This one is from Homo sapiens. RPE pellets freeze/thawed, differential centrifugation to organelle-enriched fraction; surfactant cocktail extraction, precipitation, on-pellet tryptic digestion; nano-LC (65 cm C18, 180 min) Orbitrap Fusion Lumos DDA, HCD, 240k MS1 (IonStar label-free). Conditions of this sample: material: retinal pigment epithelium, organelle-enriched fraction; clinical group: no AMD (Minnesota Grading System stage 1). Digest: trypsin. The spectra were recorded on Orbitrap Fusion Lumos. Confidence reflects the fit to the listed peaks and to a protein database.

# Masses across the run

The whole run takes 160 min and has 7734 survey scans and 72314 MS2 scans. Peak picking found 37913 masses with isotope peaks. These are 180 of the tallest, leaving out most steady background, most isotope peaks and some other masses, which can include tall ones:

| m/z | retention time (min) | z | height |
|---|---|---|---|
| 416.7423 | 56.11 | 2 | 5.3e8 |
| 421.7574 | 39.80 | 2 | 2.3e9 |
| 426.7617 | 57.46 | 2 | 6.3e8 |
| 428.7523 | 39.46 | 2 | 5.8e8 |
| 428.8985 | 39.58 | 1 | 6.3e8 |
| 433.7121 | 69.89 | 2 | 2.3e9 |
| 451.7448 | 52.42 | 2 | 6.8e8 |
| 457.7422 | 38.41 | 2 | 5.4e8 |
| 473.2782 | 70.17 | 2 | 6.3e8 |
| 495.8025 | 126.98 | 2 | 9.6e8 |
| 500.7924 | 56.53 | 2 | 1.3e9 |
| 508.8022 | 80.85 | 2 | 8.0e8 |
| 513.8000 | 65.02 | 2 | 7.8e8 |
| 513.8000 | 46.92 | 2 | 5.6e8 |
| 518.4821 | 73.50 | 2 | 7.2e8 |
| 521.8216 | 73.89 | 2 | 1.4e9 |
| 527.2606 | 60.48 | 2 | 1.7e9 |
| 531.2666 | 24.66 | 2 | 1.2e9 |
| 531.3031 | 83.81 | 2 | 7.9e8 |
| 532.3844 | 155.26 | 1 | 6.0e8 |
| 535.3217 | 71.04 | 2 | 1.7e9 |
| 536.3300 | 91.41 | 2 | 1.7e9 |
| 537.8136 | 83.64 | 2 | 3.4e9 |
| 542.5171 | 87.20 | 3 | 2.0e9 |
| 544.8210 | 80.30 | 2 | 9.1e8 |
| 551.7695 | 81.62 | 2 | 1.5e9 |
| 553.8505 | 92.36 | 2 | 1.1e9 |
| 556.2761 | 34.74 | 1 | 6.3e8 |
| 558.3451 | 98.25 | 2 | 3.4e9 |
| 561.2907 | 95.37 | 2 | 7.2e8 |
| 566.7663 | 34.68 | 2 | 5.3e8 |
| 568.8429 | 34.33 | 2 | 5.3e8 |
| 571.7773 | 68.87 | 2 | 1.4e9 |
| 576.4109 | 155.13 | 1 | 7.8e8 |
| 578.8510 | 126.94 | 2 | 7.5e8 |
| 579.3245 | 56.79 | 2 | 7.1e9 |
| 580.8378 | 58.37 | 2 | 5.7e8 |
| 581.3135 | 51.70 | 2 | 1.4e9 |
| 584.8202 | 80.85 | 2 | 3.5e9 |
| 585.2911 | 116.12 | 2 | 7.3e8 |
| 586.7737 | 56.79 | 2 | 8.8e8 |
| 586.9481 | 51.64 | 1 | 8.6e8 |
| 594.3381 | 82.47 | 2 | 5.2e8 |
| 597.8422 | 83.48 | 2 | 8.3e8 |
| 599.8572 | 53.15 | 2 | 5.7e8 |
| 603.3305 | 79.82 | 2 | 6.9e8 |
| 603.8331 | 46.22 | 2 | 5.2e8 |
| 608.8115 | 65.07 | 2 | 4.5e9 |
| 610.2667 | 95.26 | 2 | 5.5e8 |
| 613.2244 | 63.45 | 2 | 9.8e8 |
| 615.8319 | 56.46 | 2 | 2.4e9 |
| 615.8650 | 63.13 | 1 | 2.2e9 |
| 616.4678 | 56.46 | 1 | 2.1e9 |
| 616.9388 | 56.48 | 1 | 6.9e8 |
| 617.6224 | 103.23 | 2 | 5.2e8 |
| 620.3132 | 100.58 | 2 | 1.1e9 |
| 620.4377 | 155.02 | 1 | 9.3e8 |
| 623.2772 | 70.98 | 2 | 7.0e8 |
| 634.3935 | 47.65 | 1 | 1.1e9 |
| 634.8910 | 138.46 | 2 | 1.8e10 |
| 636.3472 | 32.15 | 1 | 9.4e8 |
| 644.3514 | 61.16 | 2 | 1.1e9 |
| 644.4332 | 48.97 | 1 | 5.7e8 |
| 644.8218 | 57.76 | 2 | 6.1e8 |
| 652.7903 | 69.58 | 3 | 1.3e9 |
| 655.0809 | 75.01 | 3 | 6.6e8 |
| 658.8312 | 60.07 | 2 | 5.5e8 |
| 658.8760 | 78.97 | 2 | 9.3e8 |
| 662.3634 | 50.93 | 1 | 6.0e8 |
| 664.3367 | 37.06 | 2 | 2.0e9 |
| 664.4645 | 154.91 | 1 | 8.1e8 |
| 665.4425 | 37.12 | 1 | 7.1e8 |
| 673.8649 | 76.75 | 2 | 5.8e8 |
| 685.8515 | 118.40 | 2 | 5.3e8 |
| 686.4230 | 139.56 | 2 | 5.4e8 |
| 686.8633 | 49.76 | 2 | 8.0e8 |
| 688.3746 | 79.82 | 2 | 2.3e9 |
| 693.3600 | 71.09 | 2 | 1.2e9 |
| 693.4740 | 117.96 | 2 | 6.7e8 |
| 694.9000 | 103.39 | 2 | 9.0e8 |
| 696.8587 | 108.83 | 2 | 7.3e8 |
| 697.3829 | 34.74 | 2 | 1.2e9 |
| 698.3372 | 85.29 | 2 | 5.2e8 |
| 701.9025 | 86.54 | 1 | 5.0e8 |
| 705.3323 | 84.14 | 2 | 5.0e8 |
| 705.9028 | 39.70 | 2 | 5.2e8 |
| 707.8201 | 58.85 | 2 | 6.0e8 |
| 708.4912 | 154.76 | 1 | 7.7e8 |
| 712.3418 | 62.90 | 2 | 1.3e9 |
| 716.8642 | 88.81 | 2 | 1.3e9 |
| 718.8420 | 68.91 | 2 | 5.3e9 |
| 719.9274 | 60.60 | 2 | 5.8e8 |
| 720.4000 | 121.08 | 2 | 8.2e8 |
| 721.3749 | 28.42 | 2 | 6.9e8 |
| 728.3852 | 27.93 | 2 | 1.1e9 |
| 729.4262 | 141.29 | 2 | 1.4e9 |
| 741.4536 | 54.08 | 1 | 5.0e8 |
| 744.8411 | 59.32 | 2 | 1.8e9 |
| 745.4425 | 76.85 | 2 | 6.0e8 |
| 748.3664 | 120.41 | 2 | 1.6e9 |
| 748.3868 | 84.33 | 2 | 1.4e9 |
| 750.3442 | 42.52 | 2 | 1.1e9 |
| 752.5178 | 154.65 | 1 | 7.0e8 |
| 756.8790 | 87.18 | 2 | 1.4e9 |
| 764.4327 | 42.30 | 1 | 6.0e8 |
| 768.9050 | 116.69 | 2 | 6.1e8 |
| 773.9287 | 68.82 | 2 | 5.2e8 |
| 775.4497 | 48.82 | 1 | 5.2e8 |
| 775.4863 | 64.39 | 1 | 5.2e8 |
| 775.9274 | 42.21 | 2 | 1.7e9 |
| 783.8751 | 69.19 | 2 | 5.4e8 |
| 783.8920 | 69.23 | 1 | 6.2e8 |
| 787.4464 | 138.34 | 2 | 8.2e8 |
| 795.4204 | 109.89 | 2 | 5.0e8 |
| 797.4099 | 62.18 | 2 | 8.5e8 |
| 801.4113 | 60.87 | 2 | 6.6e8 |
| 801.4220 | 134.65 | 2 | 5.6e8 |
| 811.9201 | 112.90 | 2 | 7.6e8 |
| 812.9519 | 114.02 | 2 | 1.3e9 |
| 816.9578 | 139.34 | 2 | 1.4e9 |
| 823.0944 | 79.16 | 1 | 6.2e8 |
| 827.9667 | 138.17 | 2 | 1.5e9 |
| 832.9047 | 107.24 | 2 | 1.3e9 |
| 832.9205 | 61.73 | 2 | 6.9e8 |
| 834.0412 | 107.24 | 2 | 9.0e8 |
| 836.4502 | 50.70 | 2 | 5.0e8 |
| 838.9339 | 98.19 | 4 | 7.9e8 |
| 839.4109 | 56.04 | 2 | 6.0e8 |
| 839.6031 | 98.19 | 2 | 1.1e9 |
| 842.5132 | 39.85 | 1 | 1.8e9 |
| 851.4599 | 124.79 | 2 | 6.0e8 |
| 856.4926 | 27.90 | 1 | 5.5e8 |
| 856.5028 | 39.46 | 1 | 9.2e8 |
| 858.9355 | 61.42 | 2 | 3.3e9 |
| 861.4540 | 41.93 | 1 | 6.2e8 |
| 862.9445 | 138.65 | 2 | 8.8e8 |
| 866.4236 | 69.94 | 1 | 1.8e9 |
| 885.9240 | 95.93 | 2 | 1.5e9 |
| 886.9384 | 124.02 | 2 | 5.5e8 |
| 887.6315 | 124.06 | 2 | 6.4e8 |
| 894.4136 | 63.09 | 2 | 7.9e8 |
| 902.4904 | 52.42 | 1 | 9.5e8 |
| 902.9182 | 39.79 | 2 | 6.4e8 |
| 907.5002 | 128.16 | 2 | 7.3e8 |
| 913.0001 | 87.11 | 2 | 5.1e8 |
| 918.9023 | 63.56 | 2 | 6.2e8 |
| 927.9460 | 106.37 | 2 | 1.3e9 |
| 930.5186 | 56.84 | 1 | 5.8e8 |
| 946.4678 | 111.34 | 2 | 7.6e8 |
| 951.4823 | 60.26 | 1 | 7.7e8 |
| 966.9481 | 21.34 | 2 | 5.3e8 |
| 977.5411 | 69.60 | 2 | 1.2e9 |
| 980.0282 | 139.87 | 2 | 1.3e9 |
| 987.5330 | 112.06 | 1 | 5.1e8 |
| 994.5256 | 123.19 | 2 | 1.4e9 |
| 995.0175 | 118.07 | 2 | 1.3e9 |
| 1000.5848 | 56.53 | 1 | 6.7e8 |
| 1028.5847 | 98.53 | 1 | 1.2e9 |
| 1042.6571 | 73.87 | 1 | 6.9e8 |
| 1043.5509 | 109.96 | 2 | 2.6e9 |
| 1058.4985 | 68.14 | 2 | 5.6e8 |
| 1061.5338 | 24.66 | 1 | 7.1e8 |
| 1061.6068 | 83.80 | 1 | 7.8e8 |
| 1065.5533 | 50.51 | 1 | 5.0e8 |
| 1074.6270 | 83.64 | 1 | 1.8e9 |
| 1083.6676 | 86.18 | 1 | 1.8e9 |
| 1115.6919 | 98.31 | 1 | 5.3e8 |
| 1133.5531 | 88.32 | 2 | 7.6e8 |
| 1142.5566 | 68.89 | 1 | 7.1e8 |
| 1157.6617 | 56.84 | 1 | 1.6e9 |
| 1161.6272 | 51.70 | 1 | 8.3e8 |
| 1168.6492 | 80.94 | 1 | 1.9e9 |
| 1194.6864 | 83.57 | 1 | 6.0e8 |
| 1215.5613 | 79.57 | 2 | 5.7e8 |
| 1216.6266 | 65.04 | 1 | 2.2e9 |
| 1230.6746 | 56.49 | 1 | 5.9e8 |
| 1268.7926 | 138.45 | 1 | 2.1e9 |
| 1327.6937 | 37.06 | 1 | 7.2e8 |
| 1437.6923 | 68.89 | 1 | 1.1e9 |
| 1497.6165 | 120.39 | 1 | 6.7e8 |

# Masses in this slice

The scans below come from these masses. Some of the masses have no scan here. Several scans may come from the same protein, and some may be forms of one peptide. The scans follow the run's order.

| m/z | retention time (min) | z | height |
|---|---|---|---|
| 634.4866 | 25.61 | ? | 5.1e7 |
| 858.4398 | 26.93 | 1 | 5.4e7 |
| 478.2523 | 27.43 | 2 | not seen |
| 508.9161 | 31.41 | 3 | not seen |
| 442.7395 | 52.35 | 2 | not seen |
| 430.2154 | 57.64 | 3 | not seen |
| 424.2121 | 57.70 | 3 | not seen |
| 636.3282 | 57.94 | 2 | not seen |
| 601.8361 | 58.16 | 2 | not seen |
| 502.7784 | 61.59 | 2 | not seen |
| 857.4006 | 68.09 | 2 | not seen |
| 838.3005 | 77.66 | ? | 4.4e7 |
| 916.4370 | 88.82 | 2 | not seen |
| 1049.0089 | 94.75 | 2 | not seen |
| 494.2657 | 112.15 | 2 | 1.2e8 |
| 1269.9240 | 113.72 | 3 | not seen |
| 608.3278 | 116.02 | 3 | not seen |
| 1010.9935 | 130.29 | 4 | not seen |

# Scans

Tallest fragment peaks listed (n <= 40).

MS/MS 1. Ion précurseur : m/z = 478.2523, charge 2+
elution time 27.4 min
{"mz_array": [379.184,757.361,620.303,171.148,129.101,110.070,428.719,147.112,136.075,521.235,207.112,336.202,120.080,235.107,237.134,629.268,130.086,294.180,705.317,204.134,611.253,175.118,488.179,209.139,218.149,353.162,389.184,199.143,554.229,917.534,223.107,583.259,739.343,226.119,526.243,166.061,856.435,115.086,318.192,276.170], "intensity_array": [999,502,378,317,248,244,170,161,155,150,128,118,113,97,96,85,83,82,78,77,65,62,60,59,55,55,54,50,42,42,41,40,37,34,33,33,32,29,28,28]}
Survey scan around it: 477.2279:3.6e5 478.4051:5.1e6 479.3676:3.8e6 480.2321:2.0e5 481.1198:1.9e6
Peptide call: VVHVN(-nh3)GYGK
Assignment confidence: medium, 70%
Other possibilities: none close
Source protein: Dihydrolipoyl dehydrogenase, mitochondrial (DLD, P09622), if the peptide is right
Fragment matches:
H immonium 110.070
y1-H2O 129.101
y1-NH3 130.086
Y immonium 136.075
y1 147.112
a2 171.148
b2 199.143
y2 204.134
internal-VH-CO 209.139
internal-VH 237.134
b3-H2O 318.192
b3 336.202
y7(2+) 379.184
y8(2+) 428.719
y5 521.235
y6 620.303
y7 757.361
y8 856.435

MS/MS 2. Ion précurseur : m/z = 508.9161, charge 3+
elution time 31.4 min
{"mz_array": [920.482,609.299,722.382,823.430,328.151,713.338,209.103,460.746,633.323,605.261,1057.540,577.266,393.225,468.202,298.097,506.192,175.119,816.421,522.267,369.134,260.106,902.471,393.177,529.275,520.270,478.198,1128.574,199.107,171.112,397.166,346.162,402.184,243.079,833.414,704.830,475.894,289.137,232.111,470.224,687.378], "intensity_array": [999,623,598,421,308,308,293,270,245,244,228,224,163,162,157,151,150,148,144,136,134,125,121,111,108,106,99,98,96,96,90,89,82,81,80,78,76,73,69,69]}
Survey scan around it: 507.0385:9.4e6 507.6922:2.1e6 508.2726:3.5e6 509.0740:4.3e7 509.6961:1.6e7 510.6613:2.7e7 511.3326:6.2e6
Peptide call: VC(cam)HAHPTLSEAFR
Assignment confidence: high, 99%
Other possibilities: none close
Source protein: Dihydrolipoyl dehydrogenase, mitochondrial (DLD, P09622)
Fragment matches:
internal-PT-CO 171.112
y1 175.119
internal-PT 199.107
internal-HA 209.103
a2 232.111
b2 260.106
internal-C(cam)H 298.097
internal-HAH 346.162
internal-C(cam)HA 369.134
b7-H2O(2+) 393.177
y3 393.225
b3 397.166
b7(2+) 402.184
y8(2+) 460.746
b4 468.202
y12(3+) 475.894
internal-C(cam)HAH 506.192
y9-H2O(2+) 520.270
y4 522.267
y9(2+) 529.275
a5 577.266
b5 605.261
y5 609.299
y11(2+) 633.323
y12-NH3(2+) 704.830
y12(2+) 713.338
y6 722.382
y7 823.430
y8-H2O 902.471
y8 920.482
y9 1057.540
y10 1128.574

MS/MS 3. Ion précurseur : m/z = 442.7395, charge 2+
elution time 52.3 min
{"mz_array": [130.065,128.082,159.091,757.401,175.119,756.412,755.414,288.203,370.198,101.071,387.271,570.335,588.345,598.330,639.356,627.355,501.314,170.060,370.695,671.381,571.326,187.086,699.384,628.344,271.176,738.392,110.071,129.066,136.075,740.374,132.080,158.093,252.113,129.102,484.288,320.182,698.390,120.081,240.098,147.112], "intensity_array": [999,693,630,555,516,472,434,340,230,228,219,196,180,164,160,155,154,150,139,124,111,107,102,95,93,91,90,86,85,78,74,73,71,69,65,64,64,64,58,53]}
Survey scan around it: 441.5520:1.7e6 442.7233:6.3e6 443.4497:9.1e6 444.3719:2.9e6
Peptide call: GAWS(-h2o)NVLR
Assignment confidence: medium, 75%
Other possibilities: none close
Source protein: ADP/ATP translocase 1 (SLC25A4, P12235) (or a close relative), if the peptide is right
Fragment matches:
a2 101.071
b2 129.066
y1-NH3 158.093
W immonium 159.091
y1 175.119
y2-NH3 271.176
y2 288.203
y6-NH3(2+) 370.198
y3 387.271
y4-NH3 484.288
y4 501.314
y5 570.335
y6 756.412

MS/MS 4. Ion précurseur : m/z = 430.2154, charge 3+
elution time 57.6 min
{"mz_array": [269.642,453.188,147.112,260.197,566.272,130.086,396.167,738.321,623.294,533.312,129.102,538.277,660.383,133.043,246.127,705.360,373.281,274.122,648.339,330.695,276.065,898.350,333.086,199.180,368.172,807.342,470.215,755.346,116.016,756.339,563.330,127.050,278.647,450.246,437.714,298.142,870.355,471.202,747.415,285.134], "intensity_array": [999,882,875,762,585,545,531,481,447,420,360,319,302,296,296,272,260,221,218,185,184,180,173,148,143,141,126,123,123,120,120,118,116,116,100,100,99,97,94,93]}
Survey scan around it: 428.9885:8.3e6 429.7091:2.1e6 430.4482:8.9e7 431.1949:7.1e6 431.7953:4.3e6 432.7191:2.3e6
Peptide call: EFHGLGDC(cam)IIK
Assignment confidence: high, 99%
Other possibilities: none close
Source protein: ADP/ATP translocase 1 (SLC25A4, P12235)
Fragment matches:
y1-H2O 129.102
y1-NH3 130.086
C(cam) immonium 133.043
y1 147.112
internal-C(cam)I-CO 246.127
y2 260.197
internal-C(cam)I 274.122
internal-DC(cam) 276.065
internal-FH 285.134
internal-GDC(cam) 333.086
y3 373.281
b3-H2O 396.167
b4-H2O 453.188
b4 471.202
y4 533.312
b5-H2O 566.272
b6-H2O 623.294
y5 648.339
y6 705.360
b7-H2O 738.321
b8-H2O 898.350
Probable co-eluting peptide: ISPLQFR, 2+, precursor 430.75. Ions: y3 450.246, y4 563.330, y5 660.383, y6 747.415

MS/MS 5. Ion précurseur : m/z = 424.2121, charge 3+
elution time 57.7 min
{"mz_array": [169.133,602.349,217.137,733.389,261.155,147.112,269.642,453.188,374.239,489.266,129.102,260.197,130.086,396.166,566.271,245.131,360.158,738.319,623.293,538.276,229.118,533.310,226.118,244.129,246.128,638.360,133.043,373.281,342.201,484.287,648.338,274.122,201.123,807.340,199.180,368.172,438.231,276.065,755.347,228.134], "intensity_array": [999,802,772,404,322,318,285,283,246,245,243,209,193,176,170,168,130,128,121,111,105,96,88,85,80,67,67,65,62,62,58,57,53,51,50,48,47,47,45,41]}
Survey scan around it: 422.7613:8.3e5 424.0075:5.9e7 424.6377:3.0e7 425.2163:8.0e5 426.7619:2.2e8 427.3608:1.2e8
Compared with scan 4, this peptide measures about 18.01 Da lighter. Recurring here: scan 4's y1, y2, y3, y4 and y5. Moved by the same mass: scan 4's b4 to 453.188.
Peptide call: (pyro)-EFHGLGDC(cam)IIK
Assignment confidence: medium, 70%
Other possibilities: none close
Source protein: ADP/ATP translocase 1 (SLC25A4, P12235), if the peptide is right
Fragment matches:
y1-H2O 129.102
y1-NH3 130.086
C(cam) immonium 133.043
y1 147.112
internal-GLG 228.134
y2 260.197
a3 368.172
y3 373.281
b3 396.166
y8(2+) 438.231
b4 453.188
y4 533.310
a5 538.276
b5 566.271
b6 623.293
y5 648.338
b7 738.319

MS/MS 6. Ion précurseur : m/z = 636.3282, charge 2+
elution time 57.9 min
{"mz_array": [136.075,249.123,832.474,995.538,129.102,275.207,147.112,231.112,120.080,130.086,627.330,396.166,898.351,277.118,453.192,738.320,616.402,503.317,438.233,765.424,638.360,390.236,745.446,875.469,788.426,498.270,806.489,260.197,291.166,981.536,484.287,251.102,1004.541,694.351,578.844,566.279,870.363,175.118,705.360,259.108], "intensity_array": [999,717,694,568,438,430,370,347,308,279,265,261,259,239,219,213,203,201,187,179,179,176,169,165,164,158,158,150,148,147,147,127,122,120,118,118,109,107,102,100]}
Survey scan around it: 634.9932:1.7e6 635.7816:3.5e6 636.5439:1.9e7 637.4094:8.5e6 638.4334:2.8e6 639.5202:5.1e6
Peptide call: EFYSEILDKK
Assignment confidence: high, 99%
Other possibilities: none close
Source protein: Large ribosomal subunit protein bL28m (MRPL28, Q13084)
Fragment matches:
F immonium 120.080
y1-H2O 129.102
y1-NH3 130.086
Y immonium 136.075
y1 147.112
a2 249.123
internal-YS 251.102
b2-H2O 259.108
y2 275.207
b2 277.118
y3 390.236
y8(2+) 498.270
y4 503.317
y5 616.402
prec-H2O(2+) 627.330
y6 745.446
y7 832.474
y8 995.538
Probable co-eluting peptide: DRLVPGPVFGSK, 2+, precursor 636.36. Ions: y3 291.166, y4 438.233, b4 484.287, b6 638.360, y8 788.426

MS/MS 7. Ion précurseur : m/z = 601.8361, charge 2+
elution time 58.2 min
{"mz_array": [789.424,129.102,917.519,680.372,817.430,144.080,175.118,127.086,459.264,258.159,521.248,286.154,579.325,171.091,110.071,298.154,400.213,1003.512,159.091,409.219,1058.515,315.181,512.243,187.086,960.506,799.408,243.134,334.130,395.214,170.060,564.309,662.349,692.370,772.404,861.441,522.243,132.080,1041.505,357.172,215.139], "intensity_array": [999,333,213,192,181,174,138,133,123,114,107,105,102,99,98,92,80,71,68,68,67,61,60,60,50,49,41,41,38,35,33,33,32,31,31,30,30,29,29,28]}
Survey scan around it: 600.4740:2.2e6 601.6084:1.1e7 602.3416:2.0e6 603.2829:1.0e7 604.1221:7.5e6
Peptide call: VWKPQLFER
Assignment confidence: high, 98%
Other possibilities: none close
Source protein: Large ribosomal subunit protein bL28m (MRPL28, Q13084)
Fragment matches:
W immonium 159.091
y1 175.118
a2 258.159
b2 286.154
internal-WK 315.181
y6(2+) 395.214
y7(2+) 459.264
y4 564.309
y5 692.370
y6-NH3 772.404
y6 789.424
y7 917.519

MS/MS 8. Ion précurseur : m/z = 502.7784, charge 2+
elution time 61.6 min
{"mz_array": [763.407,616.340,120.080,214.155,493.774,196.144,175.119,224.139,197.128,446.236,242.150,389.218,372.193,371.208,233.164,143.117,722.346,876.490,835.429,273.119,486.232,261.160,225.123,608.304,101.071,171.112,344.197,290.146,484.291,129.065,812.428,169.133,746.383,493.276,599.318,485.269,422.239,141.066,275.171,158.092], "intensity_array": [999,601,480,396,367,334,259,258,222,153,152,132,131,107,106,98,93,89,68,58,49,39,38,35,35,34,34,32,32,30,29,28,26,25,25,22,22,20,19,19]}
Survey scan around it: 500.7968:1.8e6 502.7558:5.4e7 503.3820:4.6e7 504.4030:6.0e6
Peptide call: QLFLGGVDR
Assignment confidence: high, 99%
Other possibilities: none close
Source protein: ADP/ATP translocase 1 (SLC25A4, P12235)
Fragment matches:
a1 101.071
F immonium 120.080
y1-NH3 158.092
y1 175.119
a2 214.155
b2-H2O 224.139
b2-NH3 225.123
internal-LF-CO 233.164
b2 242.150
internal-LF 261.160
y2-NH3 273.119
y2 290.146
b3-H2O 371.208
b3-NH3 372.193
b3 389.218
y4 446.236
b4-H2O 484.291
y5-NH3 486.232
prec-H2O(2+) 493.774
b6-NH3 599.318
b6 616.340
y7-NH3 746.383
y7 763.407
b8-H2O 812.428
y8 876.490
Probable co-eluting peptide: GLLNDAFQK, 2+, precursor 503.27. Ions: b2 171.112, y2 275.171, y3 422.239, y4 493.276, y5 608.304, y6 722.346, y7 835.429

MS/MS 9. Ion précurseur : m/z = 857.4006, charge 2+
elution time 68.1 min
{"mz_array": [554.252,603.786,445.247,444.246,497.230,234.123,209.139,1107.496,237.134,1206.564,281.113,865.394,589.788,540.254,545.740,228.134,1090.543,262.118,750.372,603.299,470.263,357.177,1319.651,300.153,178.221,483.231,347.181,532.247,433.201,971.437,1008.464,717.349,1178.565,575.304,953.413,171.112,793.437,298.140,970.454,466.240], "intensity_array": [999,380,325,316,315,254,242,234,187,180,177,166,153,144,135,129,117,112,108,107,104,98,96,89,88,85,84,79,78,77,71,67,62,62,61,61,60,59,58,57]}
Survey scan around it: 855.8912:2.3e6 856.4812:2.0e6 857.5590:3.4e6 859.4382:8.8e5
Peptide call: HVQTHFDQNVLNFD
Assignment confidence: high, 99%
Other possibilities: none close
Source protein: Tax1-binding protein 1 (TAX1BP1, Q86VP1)
Fragment matches:
a2 209.139
internal-VQ 228.134
internal-NF-CO 234.123
b2 237.134
internal-NF 262.118
y2 281.113
b3-H2O 347.181
b7(2+) 433.201
b4 466.240
b8(2+) 497.230
b9-NH3(2+) 545.740
b9(2+) 554.252
a5 575.304
b5 603.299
b10(2+) 603.786
b12(2+) 717.349
b6 750.372
b7 865.394
b9 1107.496
a10 1178.565
b10 1206.564
b11 1319.651

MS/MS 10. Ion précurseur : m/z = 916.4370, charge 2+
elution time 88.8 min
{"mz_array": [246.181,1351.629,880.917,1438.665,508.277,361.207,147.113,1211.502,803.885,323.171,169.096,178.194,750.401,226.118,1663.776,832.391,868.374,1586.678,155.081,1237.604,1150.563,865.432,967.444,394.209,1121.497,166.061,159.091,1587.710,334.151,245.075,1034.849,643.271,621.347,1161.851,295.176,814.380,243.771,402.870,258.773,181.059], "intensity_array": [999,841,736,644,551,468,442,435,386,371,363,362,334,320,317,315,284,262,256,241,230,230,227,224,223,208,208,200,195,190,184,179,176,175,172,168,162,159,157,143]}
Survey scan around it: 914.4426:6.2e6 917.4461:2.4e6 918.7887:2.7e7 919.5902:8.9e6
Peptide call: APGPASGGSGEVDELFDVK
Assignment confidence: high, 99%
Other possibilities: none close
Source protein: Coatomer subunit epsilon (COPE, O14579)
Fragment matches:
y1 147.113
internal-PG 155.081
b2 169.096
b3 226.118
internal-DE 245.075
y2 246.181
a4 295.176
b4 323.171
y3 361.207
b5 394.209
y4 508.277
y6 750.401
y16(2+) 803.885
y17(2+) 832.391
y7 865.432
b11 868.374
y18(2+) 880.917
b12 967.444
y10 1150.563
b14 1211.502
y11 1237.604
y13 1351.629
y14 1438.665
b17 1586.678
y17 1663.776

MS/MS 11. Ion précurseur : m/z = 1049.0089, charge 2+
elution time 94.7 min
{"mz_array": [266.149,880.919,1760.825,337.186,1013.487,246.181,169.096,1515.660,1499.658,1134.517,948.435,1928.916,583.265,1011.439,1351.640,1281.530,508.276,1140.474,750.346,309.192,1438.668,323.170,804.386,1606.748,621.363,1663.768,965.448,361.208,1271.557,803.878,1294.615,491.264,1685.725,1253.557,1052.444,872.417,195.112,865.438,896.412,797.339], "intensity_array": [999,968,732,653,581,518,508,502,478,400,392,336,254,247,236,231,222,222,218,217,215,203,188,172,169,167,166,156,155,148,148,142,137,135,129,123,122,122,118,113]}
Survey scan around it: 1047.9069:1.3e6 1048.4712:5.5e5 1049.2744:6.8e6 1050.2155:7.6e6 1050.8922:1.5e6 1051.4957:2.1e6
Against scan 10, this peptide measures about 265.14 Da heavier. Recurring here: that scan's y3, y4, y7, y13, y14, y16(2+), y17 and y18(2+). Moved by the same mass: scan 10's b3 to 491.264 (b6 here).
Peptide call: APPAPGPASGGSGEVDELFDVK
Assignment confidence: high, 99%
Other possibilities: none close
Source protein: Coatomer subunit epsilon (COPE, O14579)
Fragment matches:
b2 169.096
internal-PP 195.112
y2 246.181
b3 266.149
a4 309.192
internal-PAPG 323.170
b4 337.186
y3 361.208
b6 491.264
y4 508.276
y5 621.363
y16(2+) 803.878
y16(2+)+i 804.386
y7 865.438
y18-NH3(2+) 872.417
y18(2+) 880.919
y21(2+) 1013.487
y12 1294.615
y13 1351.640
y14 1438.668
y16 1606.748
y17 1663.768
y18 1760.825
y20 1928.916
Probable co-eluting peptide: LNWGEPMHWHLDMYNR, 2+, precursor 1049.97. Ions: y4 583.265, y7 948.435, y8 1134.517, y11 1499.658, y13 1685.725

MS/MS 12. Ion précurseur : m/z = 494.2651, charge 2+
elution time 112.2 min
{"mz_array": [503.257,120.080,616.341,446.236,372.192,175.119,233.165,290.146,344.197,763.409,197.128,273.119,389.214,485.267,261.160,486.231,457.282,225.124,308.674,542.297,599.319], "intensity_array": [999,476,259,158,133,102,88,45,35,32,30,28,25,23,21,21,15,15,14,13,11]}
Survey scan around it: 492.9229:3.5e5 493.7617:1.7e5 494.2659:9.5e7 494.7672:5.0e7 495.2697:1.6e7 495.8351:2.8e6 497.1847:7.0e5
Relative to scan 8, this peptide measures about 17.03 Da lighter. Shared peaks include scan 8's y1, y2, y4 and y7. Moved by the same mass: scan 8's b2 to 225.124, b3 to 372.192, b6 to 599.319.
Peptide call: (pyro)-QLFLGGVDR
Assignment confidence: high, 99%
Other possibilities: none close
Source protein: ADP/ATP translocase 1 (SLC25A4, P12235)
Fragment matches:
F immonium 120.080
y1 175.119
a2 197.128
b2 225.124
internal-LF-CO 233.165
internal-LF 261.160
y2-NH3 273.119
y2 290.146
y6(2+) 308.674
a3 344.197
b3 372.192
y3 389.214
y4 446.236
y5-NH3 486.231
y5 503.257
b5 542.297
b6 599.319
y6 616.341
y7 763.409

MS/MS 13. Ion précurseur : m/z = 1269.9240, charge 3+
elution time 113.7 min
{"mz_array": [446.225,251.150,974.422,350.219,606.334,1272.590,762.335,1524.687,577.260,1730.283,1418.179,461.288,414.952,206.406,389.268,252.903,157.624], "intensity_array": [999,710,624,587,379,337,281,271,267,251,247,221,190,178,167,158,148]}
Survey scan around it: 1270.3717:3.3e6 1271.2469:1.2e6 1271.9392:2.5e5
Peptide call: no peptide assigned

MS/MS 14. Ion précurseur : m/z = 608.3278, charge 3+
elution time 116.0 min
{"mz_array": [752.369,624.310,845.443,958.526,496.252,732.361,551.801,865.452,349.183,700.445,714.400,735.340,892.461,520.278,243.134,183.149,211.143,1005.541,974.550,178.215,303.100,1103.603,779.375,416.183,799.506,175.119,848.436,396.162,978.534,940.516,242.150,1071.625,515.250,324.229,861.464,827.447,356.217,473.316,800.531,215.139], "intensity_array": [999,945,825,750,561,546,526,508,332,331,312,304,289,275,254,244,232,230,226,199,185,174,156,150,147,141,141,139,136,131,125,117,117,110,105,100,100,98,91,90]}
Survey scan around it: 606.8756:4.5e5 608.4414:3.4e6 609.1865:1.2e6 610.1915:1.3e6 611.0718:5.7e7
Peptide call: KLEMTELLLQQFSSR
Assignment confidence: high, 99%
Other possibilities: none close
Source protein: Golgin subfamily A member 2 (GOLGA2, Q08379)
Fragment matches:
y1 175.119
internal-LE-CO 215.139
internal-LQ 242.150
internal-LE 243.134
y3 349.183
internal-ELL 356.217
y4 496.252
y5 624.310
b6 732.361
y6-NH3 735.340
y6 752.369
b7 845.443
y7 865.452
b8-H2O 940.516
b8 958.526
y8 978.534
Probable co-eluting peptide: IPLLC(cam)VPFEK, 2+, precursor 608.34. Ions: b2 211.143, b3 324.229, y4 520.278, y6 779.375, y7 892.461, y8 1005.541

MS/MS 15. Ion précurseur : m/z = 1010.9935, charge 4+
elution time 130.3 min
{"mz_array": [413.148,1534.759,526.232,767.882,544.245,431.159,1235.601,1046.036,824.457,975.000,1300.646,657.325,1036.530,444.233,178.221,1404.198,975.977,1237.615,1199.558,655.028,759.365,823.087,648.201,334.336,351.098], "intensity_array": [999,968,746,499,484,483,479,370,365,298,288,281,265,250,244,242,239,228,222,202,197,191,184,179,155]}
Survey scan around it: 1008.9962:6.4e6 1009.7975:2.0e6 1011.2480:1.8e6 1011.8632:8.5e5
Peptide call: C(pyrocam)SVTIISDKFTPDTTSDVAAGMLIPHTYPDTPIHTQK
Assignment confidence: very low, 35%
Other possibilities: none close
Source protein: D-aspartate oxidase (DDO, Q99489), if the peptide is right
Fragment matches:
b4-H2O 413.148
b4 431.159
b5-H2O 526.232
b5 544.245
b6 657.325
y13-NH3(2+) 759.365
y13(2+) 767.882
y7 824.457
y17(2+) 975.000
y9 1036.530
y19(2+) 1046.036
b11 1235.601
y11 1300.646
y13 1534.759

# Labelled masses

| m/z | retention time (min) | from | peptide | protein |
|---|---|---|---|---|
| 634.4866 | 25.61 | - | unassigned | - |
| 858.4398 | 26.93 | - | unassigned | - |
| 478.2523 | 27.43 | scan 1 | VVHVN(-nh3)GYGK (uncertain) | DLD, if the peptide is right |
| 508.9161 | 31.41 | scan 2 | VC(cam)HAHPTLSEAFR | DLD |
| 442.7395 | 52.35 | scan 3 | GAWS(-h2o)NVLR (uncertain) | SLC25A4 (or a close relative), if the peptide is right |
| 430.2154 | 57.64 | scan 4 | EFHGLGDC(cam)IIK | SLC25A4 |
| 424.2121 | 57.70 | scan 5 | (pyro)-EFHGLGDC(cam)IIK (uncertain) | SLC25A4, if the peptide is right |
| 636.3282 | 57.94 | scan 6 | EFYSEILDKK | MRPL28 |
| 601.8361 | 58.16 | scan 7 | VWKPQLFER | MRPL28 |
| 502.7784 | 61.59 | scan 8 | QLFLGGVDR | SLC25A4 |
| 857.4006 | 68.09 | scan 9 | HVQTHFDQNVLNFD | TAX1BP1 |
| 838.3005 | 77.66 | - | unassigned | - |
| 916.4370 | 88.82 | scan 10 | APGPASGGSGEVDELFDVK | COPE |
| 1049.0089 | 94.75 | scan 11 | APPAPGPASGGSGEVDELFDVK | COPE |
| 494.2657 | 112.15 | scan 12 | (pyro)-QLFLGGVDR | SLC25A4 |
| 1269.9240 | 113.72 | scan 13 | unassigned | - |
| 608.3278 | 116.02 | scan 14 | KLEMTELLLQQFSSR | GOLGA2 |
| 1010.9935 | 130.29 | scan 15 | C(pyrocam)SVTIISDKFTPDTTSDVAAGMLIPHTYPDTPIHTQK (only a guess) | DDO, if the peptide is right |

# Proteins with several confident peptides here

- Scans 4, 8 and 12: 2 peptides of ADP/ATP translocase 1 (SLC25A4, P12235). These scans cover residues 97-105 and 153-163 of its 298 residues. Scans 3 and 5 may belong here too.
- Scans 6 and 7: 2 peptides of Large ribosomal subunit protein bL28m (MRPL28, Q13084). These scans cover residues 104-122 of its 256 residues.
- Scans 10 and 11: 2 peptides of Coatomer subunit epsilon (COPE, O14579). These scans cover residues 2-23 of its 308 residues.